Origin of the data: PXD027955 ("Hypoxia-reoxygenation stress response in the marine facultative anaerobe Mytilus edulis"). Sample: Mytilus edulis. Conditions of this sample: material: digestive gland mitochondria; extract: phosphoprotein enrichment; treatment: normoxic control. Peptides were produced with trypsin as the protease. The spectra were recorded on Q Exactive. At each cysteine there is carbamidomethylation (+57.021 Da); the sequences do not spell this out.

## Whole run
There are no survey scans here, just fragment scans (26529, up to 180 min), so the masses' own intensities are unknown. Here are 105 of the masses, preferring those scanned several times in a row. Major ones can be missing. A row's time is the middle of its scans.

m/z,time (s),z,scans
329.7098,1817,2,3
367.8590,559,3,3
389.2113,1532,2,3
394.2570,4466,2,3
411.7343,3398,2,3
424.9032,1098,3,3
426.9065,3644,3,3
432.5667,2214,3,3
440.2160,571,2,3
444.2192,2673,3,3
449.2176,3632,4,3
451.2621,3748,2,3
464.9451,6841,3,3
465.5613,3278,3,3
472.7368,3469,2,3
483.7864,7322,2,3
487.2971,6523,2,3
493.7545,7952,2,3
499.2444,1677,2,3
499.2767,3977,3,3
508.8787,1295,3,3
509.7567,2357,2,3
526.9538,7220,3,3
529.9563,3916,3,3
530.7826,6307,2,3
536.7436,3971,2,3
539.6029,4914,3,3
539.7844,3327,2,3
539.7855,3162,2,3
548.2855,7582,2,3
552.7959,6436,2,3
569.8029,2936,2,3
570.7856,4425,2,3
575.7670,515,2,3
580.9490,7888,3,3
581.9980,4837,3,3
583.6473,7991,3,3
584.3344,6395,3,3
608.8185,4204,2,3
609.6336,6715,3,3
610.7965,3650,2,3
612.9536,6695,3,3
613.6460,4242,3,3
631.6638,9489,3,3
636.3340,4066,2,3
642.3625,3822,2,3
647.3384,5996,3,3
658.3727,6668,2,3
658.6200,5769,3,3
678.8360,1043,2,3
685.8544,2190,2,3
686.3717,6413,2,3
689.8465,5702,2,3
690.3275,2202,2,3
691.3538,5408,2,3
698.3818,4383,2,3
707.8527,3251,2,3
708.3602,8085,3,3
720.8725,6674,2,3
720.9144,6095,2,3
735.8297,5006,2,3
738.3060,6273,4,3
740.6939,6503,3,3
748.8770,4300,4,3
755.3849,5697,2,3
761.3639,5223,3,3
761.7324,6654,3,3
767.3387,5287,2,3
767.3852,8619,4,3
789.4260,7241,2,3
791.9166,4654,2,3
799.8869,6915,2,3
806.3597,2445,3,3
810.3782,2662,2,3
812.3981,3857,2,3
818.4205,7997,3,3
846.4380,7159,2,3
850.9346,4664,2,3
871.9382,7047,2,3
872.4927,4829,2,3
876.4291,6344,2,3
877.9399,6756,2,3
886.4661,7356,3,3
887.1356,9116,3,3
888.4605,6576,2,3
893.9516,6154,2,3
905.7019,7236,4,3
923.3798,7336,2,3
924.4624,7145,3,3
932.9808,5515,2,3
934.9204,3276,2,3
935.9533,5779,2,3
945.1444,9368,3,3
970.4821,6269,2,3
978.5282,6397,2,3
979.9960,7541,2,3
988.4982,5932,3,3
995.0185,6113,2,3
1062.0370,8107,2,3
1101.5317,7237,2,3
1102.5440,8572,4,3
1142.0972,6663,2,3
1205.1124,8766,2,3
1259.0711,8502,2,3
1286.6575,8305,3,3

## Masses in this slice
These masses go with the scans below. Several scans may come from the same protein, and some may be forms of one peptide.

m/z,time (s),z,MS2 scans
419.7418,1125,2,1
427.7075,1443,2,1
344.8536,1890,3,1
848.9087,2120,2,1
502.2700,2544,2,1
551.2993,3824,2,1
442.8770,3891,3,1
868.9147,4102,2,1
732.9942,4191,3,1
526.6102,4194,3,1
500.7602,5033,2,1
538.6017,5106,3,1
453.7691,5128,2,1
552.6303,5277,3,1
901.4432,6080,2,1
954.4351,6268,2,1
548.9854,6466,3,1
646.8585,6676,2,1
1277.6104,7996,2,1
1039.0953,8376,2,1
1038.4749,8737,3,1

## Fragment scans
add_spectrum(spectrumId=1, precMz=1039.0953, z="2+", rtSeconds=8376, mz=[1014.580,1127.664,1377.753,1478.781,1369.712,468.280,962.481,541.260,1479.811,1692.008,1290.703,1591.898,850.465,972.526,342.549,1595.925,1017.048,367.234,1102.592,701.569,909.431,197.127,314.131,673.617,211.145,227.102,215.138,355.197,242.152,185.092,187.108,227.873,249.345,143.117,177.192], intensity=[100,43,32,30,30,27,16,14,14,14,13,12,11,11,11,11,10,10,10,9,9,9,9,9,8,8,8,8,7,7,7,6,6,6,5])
Best candidate: IGITTLTSYIPESVQITLK
Assignment confidence: 90%
Assignments: y9 (1014.580); y10 (1127.664); y12 (1377.753); y13 (1478.781); y14 (1591.898); b4-H2O (367.234); b5-H2O (468.280); a2 (143.117); SV internal (187.108); IT-H2O internal (197.127); IP internal (211.145); IT internal (215.138); PE internal (227.102); QI internal (242.152); PES internal (314.131); PESVQ internal (541.260)

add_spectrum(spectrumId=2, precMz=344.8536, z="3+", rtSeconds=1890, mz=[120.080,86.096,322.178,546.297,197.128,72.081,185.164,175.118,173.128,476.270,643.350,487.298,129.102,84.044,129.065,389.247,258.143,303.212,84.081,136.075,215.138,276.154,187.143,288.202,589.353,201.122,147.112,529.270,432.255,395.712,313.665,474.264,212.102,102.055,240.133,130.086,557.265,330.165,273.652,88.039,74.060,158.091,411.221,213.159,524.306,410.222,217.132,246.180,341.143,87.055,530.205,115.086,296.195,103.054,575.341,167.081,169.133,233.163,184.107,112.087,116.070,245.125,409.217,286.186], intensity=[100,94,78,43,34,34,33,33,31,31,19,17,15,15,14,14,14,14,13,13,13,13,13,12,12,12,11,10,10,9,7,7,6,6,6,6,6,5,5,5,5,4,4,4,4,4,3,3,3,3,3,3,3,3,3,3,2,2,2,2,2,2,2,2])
Best candidate: EIFPNEKR
Assignment confidence: 99%
Assignments: y1 (175.118); y2 (303.212); y3 (432.255); y4 (546.297); y4++ (273.652); y5 (643.350); y5++ (322.178); y6++ (395.712); y1-NH3 (158.091); y2-NH3 (286.186); y4-NH3 (529.270); y5-NH3++ (313.665); a1 (102.055); a2 (215.138); PN-CO internal (184.107); PN internal (212.102); FP-CO internal (217.132); EK-H2O internal (240.133); FP internal (245.125); EK internal (258.143); PNE internal (341.143); E-H2O immonium (84.044); K-NH3 immonium (84.081); L/I immonium (86.096); N immonium (87.055); R-NH3 immonium (112.087); F immonium (120.080)

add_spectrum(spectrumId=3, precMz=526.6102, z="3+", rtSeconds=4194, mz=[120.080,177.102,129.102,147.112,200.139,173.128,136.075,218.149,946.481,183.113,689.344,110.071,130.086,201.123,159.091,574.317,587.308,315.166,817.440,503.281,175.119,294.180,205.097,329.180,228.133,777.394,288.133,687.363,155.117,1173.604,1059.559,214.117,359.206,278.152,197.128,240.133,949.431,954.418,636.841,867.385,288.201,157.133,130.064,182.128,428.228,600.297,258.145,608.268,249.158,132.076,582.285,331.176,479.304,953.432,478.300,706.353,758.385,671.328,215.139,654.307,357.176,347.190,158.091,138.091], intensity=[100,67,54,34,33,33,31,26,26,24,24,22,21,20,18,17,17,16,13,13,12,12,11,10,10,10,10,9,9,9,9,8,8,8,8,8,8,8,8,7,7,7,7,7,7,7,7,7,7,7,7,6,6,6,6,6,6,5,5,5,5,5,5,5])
Best candidate: GFTVNIEKDAGVEAK
Assignment confidence: 99%
Assignments: y1 (147.112); y2 (218.149); y3 (347.190); y5 (503.281); y6 (574.317); y7 (689.344); y8 (817.440); y9 (946.481); y10 (1059.559); y11 (1173.604); y11++ (587.308); y12++ (636.841); y13++ (687.363); b2 (205.097); y1-H2O (129.102); y1-NH3 (130.086); y2-H2O (200.139); y2-NH3 (201.123); y3-H2O (329.180); y7-H2O (671.328); b3-H2O (288.133); a2 (177.102); a3 (278.152); VN internal (214.117); NI internal (228.133); EK-H2O internal (240.133); EK internal (258.145); TVN internal (315.166); NIE internal (357.176); F immonium (120.080)

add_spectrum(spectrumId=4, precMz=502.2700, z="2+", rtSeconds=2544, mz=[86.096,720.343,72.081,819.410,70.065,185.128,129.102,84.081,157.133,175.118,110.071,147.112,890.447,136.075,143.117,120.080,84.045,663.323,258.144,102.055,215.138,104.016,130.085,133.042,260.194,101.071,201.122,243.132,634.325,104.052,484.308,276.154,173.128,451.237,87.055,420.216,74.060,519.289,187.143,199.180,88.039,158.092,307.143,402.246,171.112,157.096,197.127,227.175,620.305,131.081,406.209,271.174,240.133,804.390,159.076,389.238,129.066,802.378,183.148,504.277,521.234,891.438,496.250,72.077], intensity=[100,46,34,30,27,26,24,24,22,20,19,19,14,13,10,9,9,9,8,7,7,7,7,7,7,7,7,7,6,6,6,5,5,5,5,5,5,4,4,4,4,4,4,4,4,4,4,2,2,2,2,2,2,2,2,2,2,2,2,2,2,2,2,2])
Best candidate: IAVGCTLNR
Assignment confidence: 99%
Assignments: y1 (175.118); y3 (402.246); y5 (663.323); y6 (720.343); y7 (819.410); y8 (890.447); b2 (185.128); y1-NH3 (158.092); y7-NH3 (802.378); a2 (157.133); VG-CO internal (129.102); AV-CO internal (143.117); VG internal (157.096); AV internal (171.112); TL-CO internal (187.143); TL-H2O internal (197.127); TL internal (215.138); V immonium (72.081); T immonium (74.060); L/I immonium (86.096); N immonium (87.055); C(cam) immonium (133.042)

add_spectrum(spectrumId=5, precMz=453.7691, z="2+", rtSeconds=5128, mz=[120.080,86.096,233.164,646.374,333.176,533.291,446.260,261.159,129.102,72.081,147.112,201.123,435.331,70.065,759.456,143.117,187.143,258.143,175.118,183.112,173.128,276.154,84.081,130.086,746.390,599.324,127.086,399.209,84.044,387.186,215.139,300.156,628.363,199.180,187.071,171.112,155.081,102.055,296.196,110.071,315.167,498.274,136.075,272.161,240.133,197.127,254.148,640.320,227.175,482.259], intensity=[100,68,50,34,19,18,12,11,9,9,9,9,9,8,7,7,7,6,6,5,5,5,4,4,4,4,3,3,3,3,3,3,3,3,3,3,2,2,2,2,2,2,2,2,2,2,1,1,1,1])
Best candidate: FLLSIGEK
Assignment confidence: 99%
Assignments: y1 (147.112); y2 (276.154); y3 (333.176); y4 (446.260); y5 (533.291); y6 (646.374); y7 (759.456); b2 (261.159); y1-H2O (129.102); y1-NH3 (130.086); y2-H2O (258.143); y3-H2O (315.167); y6-H2O (628.363); a2 (233.164); IG-CO internal (143.117); IG internal (171.112); LS-CO internal (173.128); LS-H2O internal (183.112); GE internal (187.071); LL-CO internal (199.180); LS internal (201.123); LL internal (227.175); IGE internal (300.156); SIGE internal (387.186); E-H2O immonium (84.044); K-NH3 immonium (84.081); L/I immonium (86.096); E immonium (102.055); F immonium (120.080)

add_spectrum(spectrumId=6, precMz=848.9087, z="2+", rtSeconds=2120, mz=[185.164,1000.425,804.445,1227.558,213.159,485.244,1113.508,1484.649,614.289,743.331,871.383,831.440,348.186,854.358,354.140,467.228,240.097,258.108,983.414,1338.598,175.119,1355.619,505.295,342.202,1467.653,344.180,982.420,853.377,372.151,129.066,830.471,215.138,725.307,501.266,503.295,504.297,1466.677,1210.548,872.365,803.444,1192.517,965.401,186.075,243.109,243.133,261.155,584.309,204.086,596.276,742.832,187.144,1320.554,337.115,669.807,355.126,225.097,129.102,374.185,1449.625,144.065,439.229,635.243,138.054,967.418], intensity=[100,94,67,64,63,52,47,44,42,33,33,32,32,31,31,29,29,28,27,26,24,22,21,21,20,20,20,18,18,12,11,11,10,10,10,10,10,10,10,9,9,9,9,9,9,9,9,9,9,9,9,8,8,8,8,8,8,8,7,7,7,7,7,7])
Best candidate: VIEQNIEQEEHSNK
Assignment confidence: 99%
Assignments: y2 (261.155); y3 (348.186); y4 (485.244); y5 (614.289); y6 (743.331); y7 (871.383); y8 (1000.425); y9 (1113.508); y10 (1227.558); y11 (1355.619); y12 (1484.649); y12++ (742.832); b2 (213.159); b3 (342.202); b5 (584.309); y1-H2O (129.102); y4-H2O (467.228); y5-H2O (596.276); y7-H2O (853.377); y7-NH3 (854.358); y8-H2O (982.420); y8-NH3 (983.414); y10-NH3 (1210.548); y11-NH3 (1338.598); y11-NH3++ (669.807); y12-NH3 (1467.653); a2 (185.164); IE-CO internal (215.138); HS internal (225.097); EQ-H2O internal (240.097); QN internal (243.109); IE internal (243.133); EQ internal (258.108); EHS internal (354.140); EQN internal (372.151)

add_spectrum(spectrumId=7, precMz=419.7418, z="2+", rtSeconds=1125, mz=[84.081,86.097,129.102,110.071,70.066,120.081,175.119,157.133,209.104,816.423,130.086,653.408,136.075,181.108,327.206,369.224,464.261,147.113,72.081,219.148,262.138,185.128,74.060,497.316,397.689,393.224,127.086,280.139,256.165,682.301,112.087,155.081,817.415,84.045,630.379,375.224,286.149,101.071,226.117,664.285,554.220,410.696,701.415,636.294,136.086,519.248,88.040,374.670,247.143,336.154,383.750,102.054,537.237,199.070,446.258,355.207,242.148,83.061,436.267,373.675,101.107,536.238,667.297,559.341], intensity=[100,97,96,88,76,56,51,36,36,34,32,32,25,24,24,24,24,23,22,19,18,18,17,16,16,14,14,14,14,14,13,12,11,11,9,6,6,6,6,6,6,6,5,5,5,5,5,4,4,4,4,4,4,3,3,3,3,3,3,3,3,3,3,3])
Best candidate: HAAIALDK
Assignment confidence: 99%
Assignments: y1 (147.113); y2 (262.138); y3 (375.224); y4 (446.258); y5 (559.341); y6 (630.379); y7 (701.415); b2 (209.104); b3 (280.139); b4 (393.224); b5 (464.261); y1-H2O (129.102); y1-NH3 (130.086); a2 (181.108); a5 (436.267); AAI internal (256.165); K-NH3 immonium (84.081); L/I immonium (86.097); D immonium (88.040); K immonium (101.107); H immonium (110.071)

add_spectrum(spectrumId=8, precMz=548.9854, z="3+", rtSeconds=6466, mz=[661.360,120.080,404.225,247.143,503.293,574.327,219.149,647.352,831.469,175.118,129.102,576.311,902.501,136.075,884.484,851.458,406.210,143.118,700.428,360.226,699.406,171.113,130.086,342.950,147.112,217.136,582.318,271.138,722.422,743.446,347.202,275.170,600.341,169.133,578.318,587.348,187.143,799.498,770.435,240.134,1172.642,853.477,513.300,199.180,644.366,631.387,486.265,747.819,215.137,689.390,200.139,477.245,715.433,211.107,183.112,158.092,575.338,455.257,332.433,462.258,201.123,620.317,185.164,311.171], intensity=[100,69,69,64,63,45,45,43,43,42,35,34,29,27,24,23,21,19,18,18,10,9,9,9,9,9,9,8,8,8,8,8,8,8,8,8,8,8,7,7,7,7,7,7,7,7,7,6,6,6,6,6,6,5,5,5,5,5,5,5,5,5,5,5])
Best candidate: VFIIGGGVAGLSAVGTAR
Assignment confidence: 99%
Assignments: y1 (175.118); y3 (347.202); y4 (404.225); y5 (503.293); y6 (574.327); y7 (661.360); y9 (831.469); y10 (902.501); y14 (1172.642); b2 (247.143); b3 (360.226); b6 (587.348); b7 (644.366); b8 (743.446); y1-NH3 (158.092); y5-NH3 (486.265); y10-H2O (884.484); y14-NH3++ (578.318); b10-H2O (853.477); a2 (219.149); IG-CO internal (143.118); IG internal (171.113); LS-H2O internal (183.112); LS internal (201.123); GGGV internal (271.138); F immonium (120.080)

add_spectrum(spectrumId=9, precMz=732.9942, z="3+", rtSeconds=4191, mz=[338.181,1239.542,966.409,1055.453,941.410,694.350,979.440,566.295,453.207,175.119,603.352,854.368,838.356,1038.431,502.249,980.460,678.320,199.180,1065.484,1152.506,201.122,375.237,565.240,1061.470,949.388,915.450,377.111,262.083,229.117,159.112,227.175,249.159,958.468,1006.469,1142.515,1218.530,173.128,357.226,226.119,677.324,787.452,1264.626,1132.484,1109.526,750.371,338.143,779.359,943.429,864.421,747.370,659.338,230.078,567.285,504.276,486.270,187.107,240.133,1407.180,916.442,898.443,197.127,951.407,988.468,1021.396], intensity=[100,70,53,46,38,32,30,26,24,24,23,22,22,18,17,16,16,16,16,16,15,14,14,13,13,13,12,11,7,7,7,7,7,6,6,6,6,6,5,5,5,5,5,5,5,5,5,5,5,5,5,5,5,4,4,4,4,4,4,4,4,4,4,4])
Best candidate: KFVEVM[+15.9949]NDYNSCQIDYR
Assignment confidence: 99%
Assignments: y1 (175.119); y2 (338.181); y3 (453.207); y4 (566.295); y5 (694.350); y6 (854.368); y7 (941.410); y8 (1055.453); y9 (1218.530); b3 (375.237); b4 (504.276); b5 (603.352); b6 (750.371); b7 (864.421); b8 (979.440); b9 (1142.515); y5-NH3 (677.324); y8-NH3 (1038.431); y13-H2O++ (838.356); b3-H2O (357.226); b4-H2O (486.270); b8-CH4SO (915.450); b10-NH3 (1239.542); VE-CO internal (201.122); VE internal (229.117); ND internal (230.078); M[+15.9949]N internal (262.083); M[+15.9949]ND internal (377.111)

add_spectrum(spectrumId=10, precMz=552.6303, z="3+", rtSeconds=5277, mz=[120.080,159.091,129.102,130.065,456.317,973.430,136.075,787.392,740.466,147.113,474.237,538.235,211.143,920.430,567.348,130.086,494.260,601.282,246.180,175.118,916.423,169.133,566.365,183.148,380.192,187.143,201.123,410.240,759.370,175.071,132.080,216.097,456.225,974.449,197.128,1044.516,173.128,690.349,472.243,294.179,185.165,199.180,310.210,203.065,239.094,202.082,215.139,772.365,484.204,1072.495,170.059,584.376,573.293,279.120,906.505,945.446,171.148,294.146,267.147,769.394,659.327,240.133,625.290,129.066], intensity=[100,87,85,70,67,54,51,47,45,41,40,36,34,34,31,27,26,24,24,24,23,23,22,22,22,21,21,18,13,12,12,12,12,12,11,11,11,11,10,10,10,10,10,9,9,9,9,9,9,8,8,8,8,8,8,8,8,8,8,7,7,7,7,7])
Best candidate: DSIREWEGVQPLVK
Assignment confidence: 99%
Assignments: y1 (147.113); y2 (246.180); y4 (456.317); y5 (584.376); y7 (740.466); b2 (203.065); b4 (472.243); b7 (916.423); b8 (973.430); b9 (1072.495); y1-H2O (129.102); y1-NH3 (130.086); y5-NH3 (567.348); a2 (175.071); a8 (945.446); PLV internal (310.210); W immonium (159.091)

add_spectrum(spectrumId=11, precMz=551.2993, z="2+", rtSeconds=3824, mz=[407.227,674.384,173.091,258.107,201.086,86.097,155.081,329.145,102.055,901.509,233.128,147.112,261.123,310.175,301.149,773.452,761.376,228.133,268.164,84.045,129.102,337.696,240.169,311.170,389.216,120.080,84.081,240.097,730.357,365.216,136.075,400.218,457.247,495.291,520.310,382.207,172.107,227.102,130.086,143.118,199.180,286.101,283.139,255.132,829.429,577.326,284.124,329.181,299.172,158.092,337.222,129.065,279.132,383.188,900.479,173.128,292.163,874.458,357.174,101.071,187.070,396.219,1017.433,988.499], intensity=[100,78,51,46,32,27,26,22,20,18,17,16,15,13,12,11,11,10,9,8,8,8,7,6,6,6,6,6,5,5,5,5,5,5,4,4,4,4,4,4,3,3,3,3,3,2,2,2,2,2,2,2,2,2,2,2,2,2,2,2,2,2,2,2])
Best candidate: AEGAVPGIPYK
Assignment confidence: 99%
Assignments: y1 (147.112); y2 (310.175); y3 (407.227); y4 (520.310); y6 (674.384); y6++ (337.696); y7 (773.452); y9 (901.509); b2 (201.086); b3 (258.107); b4 (329.145); y1-H2O (129.102); y1-NH3 (130.086); y2-H2O (292.163); y3-H2O (389.216); y6-NH3++ (329.181); b3-H2O (240.097); a2 (173.091); a4 (301.149); GA-CO internal (101.071); GA internal (129.065); PG internal (155.081); EG internal (187.070); GAV internal (228.133); PY-CO internal (233.128); PY internal (261.123); AVP internal (268.164); EGAV internal (357.174); PGIP internal (365.216); E-H2O immonium (84.045); K-NH3 immonium (84.081); L/I immonium (86.097); E immonium (102.055); Y immonium (136.075)

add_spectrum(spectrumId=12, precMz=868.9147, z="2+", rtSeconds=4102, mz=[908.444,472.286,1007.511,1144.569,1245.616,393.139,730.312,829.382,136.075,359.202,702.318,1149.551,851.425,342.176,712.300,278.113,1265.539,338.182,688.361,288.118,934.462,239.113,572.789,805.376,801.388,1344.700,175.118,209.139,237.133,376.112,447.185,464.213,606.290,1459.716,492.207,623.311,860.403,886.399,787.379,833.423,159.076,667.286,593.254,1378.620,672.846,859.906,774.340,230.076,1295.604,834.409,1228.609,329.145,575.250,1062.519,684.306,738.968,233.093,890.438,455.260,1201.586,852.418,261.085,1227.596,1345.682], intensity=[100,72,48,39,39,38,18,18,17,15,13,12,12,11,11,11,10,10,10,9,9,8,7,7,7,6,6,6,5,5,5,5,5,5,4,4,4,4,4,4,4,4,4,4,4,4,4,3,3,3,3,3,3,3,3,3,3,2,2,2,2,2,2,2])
Best candidate: YNDVTHVGYTDLPSR
Assignment confidence: 99%
Assignments: y1 (175.118); y3 (359.202); y4 (472.286); y6 (688.361); y7 (851.425); y8 (908.444); y9 (1007.511); y10 (1144.569); y10++ (572.789); y11 (1245.616); y11++ (623.311); y12++ (672.846); y13 (1459.716); y14++ (787.379); b2 (278.113); b3 (393.139); b4 (492.207); b5 (593.254); b6 (730.312); b7 (829.382); b8 (886.399); b11 (1265.539); b12 (1378.620); y3-NH3 (342.176); y4-NH3 (455.260); y8-H2O (890.438); b2-NH3 (261.085); b3-NH3 (376.112); b5-H2O (575.250); b6-H2O (712.300); a4 (464.213); a6 (702.318); a7 (801.388); prec-H2O++ (859.906); prec-NH3++ (860.403); HV-CO internal (209.139); ND internal (230.076); HV internal (237.133); TH internal (239.113); NDV internal (329.145); VTH internal (338.182); Y immonium (136.075)

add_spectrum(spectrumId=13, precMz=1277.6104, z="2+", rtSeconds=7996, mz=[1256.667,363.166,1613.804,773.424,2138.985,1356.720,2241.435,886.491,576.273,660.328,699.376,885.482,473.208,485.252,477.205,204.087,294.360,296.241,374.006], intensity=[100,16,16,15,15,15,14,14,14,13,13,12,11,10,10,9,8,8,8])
Best candidate: SFQNVN[+0.9840]SYEEVPSWLLAQAQDK
Assignment confidence: 60%
Other possibilities: SFQNVNSYEEVPSWLLAQAQDK isolated at M+1, probability 30%
Assignments, taking the likeliest candidate: y6 (660.328); y7 (773.424); y8 (886.491); y11 (1256.667); y14 (1613.804); b3 (363.166); b4 (477.205); b5 (576.273)

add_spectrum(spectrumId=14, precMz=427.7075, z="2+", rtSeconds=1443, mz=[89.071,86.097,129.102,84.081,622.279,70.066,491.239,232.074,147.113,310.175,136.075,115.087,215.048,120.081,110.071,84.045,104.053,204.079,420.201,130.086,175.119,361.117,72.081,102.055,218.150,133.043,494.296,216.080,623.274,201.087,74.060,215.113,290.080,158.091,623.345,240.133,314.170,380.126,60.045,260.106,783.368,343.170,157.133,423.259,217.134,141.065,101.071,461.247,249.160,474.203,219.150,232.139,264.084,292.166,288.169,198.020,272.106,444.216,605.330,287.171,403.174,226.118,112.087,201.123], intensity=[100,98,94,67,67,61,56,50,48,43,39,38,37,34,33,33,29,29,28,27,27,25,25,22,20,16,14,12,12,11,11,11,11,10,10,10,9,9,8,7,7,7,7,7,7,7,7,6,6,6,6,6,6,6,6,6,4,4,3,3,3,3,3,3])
Best candidate: ACEAIYK
Assignment confidence: 99%
Assignments: y1 (147.113); y2 (310.175); y3 (423.259); y4 (494.296); y6 (783.368); b2 (232.074); b3 (361.117); y1-H2O (129.102); y1-NH3 (130.086); y2-H2O (292.166); y5-H2O (605.330); a2 (204.079); EAI internal (314.170); CEAI internal (474.203); E-H2O immonium (84.045); K-NH3 immonium (84.081); L/I immonium (86.097); E immonium (102.055); C(cam) immonium (133.043); Y immonium (136.075)

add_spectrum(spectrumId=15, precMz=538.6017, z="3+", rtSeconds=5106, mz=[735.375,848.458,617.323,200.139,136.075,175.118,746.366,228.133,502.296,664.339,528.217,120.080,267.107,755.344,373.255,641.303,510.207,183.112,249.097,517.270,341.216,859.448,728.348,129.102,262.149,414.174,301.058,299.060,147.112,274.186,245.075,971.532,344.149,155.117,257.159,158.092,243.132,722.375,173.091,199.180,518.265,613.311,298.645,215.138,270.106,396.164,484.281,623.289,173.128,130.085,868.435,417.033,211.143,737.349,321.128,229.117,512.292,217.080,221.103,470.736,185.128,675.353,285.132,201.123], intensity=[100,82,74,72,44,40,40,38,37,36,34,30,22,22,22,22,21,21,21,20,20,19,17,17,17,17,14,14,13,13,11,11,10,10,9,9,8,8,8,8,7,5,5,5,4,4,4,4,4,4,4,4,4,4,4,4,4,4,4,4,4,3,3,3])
Best candidate: EHFNINLEDEVVR
Assignment confidence: 99%
Assignments: y1 (175.118); y2 (274.186); y3 (373.255); y4 (502.296); y5 (617.323); y6 (746.366); y7 (859.448); b2 (267.107); b3 (414.174); b4 (528.217); b5 (641.303); b6 (755.344); b7 (868.435); y1-NH3 (158.092); y2-NH3 (257.159); y4-H2O (484.281); y6-H2O (728.348); b2-H2O (249.097); b3-H2O (396.164); b4-H2O (510.207); b5-H2O (623.289); a5 (613.311); NI-CO internal (200.139); EV-CO internal (201.123); LE-CO internal (215.138); ED-CO internal (217.080); NI internal (228.133); EV internal (229.117); LE internal (243.132); ED internal (245.075); HF internal (285.132); INL internal (341.216); F immonium (120.080)

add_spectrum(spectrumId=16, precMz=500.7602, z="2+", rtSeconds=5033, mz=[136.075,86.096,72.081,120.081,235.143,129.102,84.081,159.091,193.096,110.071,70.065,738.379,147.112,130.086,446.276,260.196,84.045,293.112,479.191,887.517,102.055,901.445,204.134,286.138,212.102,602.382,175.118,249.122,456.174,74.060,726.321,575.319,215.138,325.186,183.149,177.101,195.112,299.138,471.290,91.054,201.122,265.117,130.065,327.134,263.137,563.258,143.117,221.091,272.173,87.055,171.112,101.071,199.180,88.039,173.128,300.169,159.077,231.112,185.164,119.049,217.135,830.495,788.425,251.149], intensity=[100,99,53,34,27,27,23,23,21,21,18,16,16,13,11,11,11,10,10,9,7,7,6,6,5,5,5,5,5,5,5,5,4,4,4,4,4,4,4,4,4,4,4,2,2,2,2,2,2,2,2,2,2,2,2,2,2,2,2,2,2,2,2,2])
Best candidate: VYYEWLK
Assignment confidence: 99%
Assignments: y1 (147.112); y2 (260.196); y3 (446.276); y4 (575.319); y5 (738.379); y6 (901.445); b2 (263.137); y1-H2O (129.102); y1-NH3 (130.086); a2 (235.143); YE-CO internal (265.117); WL-CO internal (272.173); YE internal (293.112); YY-CO internal (299.138); WL internal (300.169); YY internal (327.134); YYE internal (456.174); YEW internal (479.191); V immonium (72.081); E-H2O immonium (84.045); K-NH3 immonium (84.081); L/I immonium (86.096); E immonium (102.055); Y immonium (136.075); W immonium (159.091)

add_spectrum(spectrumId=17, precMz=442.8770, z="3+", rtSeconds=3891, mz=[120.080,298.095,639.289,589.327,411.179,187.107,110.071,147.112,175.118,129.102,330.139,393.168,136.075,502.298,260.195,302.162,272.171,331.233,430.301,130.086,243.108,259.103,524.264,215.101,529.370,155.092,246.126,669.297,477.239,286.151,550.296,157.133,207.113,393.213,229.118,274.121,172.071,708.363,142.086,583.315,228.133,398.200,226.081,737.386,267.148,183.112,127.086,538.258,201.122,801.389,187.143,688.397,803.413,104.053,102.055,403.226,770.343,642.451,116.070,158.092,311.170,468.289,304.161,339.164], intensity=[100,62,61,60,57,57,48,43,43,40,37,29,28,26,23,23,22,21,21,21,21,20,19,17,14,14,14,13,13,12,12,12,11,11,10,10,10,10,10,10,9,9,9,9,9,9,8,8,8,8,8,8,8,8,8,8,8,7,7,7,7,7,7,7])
Best candidate: LNSFAM[+15.9949]DM[+15.9949]IPR
Assignment confidence: 90%
Assignments: y1 (175.118); y2 (272.171); b2 (228.133); y1-NH3 (158.092); y4-CH4SO (468.289); y7-CH4SO (801.389); M immonium (104.053); F immonium (120.080)

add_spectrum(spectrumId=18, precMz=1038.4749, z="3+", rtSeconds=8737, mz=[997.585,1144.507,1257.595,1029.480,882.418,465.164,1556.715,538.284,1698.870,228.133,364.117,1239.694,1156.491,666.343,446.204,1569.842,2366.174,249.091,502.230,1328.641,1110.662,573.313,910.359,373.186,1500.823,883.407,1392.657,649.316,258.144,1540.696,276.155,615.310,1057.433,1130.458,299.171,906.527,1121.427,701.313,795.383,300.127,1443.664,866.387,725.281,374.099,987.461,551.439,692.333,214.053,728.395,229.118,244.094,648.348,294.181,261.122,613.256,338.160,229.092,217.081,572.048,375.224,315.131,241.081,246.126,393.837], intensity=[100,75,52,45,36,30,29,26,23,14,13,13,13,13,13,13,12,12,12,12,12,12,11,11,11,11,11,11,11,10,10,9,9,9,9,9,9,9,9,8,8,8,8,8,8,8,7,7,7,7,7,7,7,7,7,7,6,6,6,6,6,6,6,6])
Best candidate: TM[+15.9949]DTPYGQFVSSQVNNALDFSEQYVEK
Assignment confidence: 99%
Assignments: y2 (276.155); y3 (375.224); y4 (538.284); y5 (666.343); y6 (795.383); y7 (882.418); y8 (1029.480); y9 (1144.507); y10 (1257.595); y11 (1328.641); y13 (1556.715); b2 (249.091); b3 (364.117); b4 (465.164); b6 (725.281); b8 (910.359); b9 (1057.433); b10 (1156.491); y2-H2O (258.144); y5-NH3 (649.316); y15-H2O++ (883.407); DT internal (217.081); QV internal (228.133); NN internal (229.092); LD internal (229.118); PY internal (261.122); NAL internal (299.171); NNA internal (300.127); PYGQ internal (446.204)

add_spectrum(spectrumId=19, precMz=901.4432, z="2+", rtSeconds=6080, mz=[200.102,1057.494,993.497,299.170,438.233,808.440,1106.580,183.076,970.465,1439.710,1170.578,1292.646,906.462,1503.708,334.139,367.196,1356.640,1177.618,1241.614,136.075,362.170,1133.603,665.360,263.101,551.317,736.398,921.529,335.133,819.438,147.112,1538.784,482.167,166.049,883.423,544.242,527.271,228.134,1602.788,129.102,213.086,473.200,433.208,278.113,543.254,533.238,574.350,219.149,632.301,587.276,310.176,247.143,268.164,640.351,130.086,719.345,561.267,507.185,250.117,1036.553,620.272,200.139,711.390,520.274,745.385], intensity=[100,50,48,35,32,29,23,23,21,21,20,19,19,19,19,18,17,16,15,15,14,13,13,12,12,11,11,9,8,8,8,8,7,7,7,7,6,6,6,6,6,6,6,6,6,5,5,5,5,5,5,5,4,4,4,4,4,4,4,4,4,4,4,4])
Best candidate: AQVFDALSSM[+15.9949]ANIAGYK
Assignment confidence: 99%
Assignments: y1 (147.112); y2 (310.176); y3 (367.196); y4 (438.233); y5 (551.317); y6 (665.360); y7 (736.398); y8 (883.423); y9 (970.465); y10 (1057.494); y11 (1170.578); y12 (1241.614); y13 (1356.640); y14 (1503.708); y15 (1602.788); b2 (200.102); b3 (299.170); b5 (561.267); b6 (632.301); b7 (745.385); y1-H2O (129.102); y1-NH3 (130.086); y8-CH4SO (819.438); y9-CH4SO (906.462); y10-CH4SO (993.497); y11-CH4SO (1106.580); y12-CH4SO (1177.618); y13-CH4SO (1292.646); y14-CH4SO (1439.710); y15-CH4SO (1538.784); b2-NH3 (183.076); b5-H2O (543.254); b5-NH3 (544.242); QV-CO internal (200.139); VF-CO internal (219.149); QV internal (228.134); VF internal (247.143); FD internal (263.101); FDA internal (334.139); VFD internal (362.170); VFDA internal (433.208); Y immonium (136.075)

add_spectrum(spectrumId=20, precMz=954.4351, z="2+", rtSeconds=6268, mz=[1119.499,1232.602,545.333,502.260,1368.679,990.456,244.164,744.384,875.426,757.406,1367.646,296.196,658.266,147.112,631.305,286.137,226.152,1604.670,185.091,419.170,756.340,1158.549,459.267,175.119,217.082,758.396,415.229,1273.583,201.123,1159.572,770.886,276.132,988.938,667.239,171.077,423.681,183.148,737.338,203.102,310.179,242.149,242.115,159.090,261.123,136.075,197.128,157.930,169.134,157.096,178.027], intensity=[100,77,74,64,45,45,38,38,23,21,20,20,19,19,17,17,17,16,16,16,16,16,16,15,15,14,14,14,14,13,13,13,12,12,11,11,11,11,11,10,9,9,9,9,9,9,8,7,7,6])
Best candidate: TTTDEQLEDMLESGNPK
Assignment confidence: 99%
Assignments: y1 (147.112); y2 (244.164); y4 (415.229); y5 (502.260); y6 (631.305); y7 (744.384); y8 (875.426); y9 (990.456); y10 (1119.499); b2 (203.102); b4 (419.170); b2-H2O (185.091); b3-H2O (286.137); b6-H2O (658.266); TD internal (217.082); QL internal (242.149)

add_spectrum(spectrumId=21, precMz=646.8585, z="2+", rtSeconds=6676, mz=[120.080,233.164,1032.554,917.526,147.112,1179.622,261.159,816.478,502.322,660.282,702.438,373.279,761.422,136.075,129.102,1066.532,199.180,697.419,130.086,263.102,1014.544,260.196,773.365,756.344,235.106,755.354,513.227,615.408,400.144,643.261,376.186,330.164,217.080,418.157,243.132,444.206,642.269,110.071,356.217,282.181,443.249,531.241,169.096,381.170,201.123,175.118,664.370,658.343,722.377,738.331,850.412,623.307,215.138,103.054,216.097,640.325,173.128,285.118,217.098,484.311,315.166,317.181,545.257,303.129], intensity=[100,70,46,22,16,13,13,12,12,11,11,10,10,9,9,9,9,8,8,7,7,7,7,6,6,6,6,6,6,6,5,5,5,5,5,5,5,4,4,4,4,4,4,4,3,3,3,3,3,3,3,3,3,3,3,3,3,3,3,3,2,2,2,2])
Best candidate: LFDTNSLELIK
Assignment confidence: 99%
Assignments: y1 (147.112); y2 (260.196); y3 (373.279); y4 (502.322); y5 (615.408); y6 (702.438); y7 (816.478); y8 (917.526); y9 (1032.554); y10 (1179.622); b2 (261.159); b3 (376.186); y1-H2O (129.102); y1-NH3 (130.086); y4-H2O (484.311); y9-H2O (1014.544); a2 (233.164); SL-CO internal (173.128); SL internal (201.123); LE-CO internal (215.138); TN internal (216.097); DT internal (217.080); FD-CO internal (235.106); LE internal (243.132); FD internal (263.102); TNS-H2O internal (285.118); TNS internal (303.129); NSL internal (315.166); SLE internal (330.164); LEL internal (356.217); DTNS internal (418.157); SLEL internal (443.249); NSLE internal (444.206); F immonium (120.080)

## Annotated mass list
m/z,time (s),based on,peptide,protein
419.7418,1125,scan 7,HAAIALDK,ABCC4 (A0A8S3TXI7)
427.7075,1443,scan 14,ACEAIYK,Armadillo repeat-containing protein 3 (A0A8S3UNT4)
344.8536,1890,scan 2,EIFPNEKR,proton-translocating NAD(P)(+) transhydrogenase (A0A8S3VMN0)
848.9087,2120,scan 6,VIEQNIEQEEHSNK,STX1A (A0A8S3PPB4)
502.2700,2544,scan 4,IAVGCTLNR,Armadillo repeat-containing protein 3 (A0A8S3UNT4)
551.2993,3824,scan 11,AEGAVPGIPYK,proton-translocating NAD(P)(+) transhydrogenase (A0A8S3VMN0)
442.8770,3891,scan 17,LNSFAM[+15.9949]DM[+15.9949]IPR,proton-translocating NAD(P)(+) transhydrogenase (A0A8S3VMN0)
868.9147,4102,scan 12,YNDVTHVGYTDLPSR,proton-translocating NAD(P)(+) transhydrogenase (A0A8S3VMN0)
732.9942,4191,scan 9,KFVEVM[+15.9949]NDYNSCQIDYR,STX1A (A0A8S3PPB4)
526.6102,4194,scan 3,GFTVNIEKDAGVEAK,proton-translocating NAD(P)(+) transhydrogenase (A0A8S3VMN0)
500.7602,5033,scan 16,VYYEWLK,ABCC4 (A0A8S3TXI7)
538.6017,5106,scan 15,EHFNINLEDEVVR,proton-translocating NAD(P)(+) transhydrogenase (A0A8S3VMN0)
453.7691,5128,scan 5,FLLSIGEK,proton-translocating NAD(P)(+) transhydrogenase (A0A8S3VMN0)
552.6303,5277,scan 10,DSIREWEGVQPLVK,Armadillo repeat-containing protein 3 (A0A8S3UNT4)
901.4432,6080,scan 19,AQVFDALSSM[+15.9949]ANIAGYK,proton-translocating NAD(P)(+) transhydrogenase (A0A8S3VMN0)
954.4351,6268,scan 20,TTTDEQLEDMLESGNPK,STX1A (A0A8S3PPB4)
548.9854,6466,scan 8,VFIIGGGVAGLSAVGTAR,proton-translocating NAD(P)(+) transhydrogenase (A0A8S3VMN0)
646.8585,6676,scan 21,LFDTNSLELIK,Eukaryotic translation initiation factor 3 subunit I (A0A8S3RJH3)
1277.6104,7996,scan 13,SFQNVN[+0.9840]SYEEVPSWLLAQAQDK (uncertain),PLIN2 (A0A8S3UGE5)
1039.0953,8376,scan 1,IGITTLTSYIPESVQITLK,PLIN2 (A0A8S3UGE5)
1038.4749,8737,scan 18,TM[+15.9949]DTPYGQFVSSQVNNALDFSEQYVEK,PLIN2 (A0A8S3UGE5)

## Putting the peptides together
- Scans 1, 13 and 18: 3 peptides of PLIN2 (MEDL_52588, A0A8S3UGE5). These scans cover residues 115-141, 273-291 and 307-328 of its 388 residues.
- Scans 2, 3, 5, 8, 11, 12, 15, 17 and 19: 9 peptides of proton-translocating NAD(P)(+) transhydrogenase (MEDL_67660, A0A8S3VMN0). These scans cover residues 40-50, 59-66, 81-95, 161-171, 175-191, 219-236, 357-371 and 387-407 of its 665 residues.
- Scans 4, 10 and 14: 3 peptides of Armadillo repeat-containing protein 3 (MEDL_57363, A0A8S3UNT4). These scans cover residues 63-69, 409-422 and 841-849 of its 930 residues.
- Scans 6, 9 and 20: 3 peptides of STX1A (MEDL_1266, A0A8S3PPB4). These scans cover residues 97-110, 128-144 and 161-177 of its 291 residues.
- Scans 7 and 16: 2 peptides of ABCC4 (MEDL_50747, A0A8S3TXI7). These scans cover residues 453-459 and 499-506 of its 1204 residues.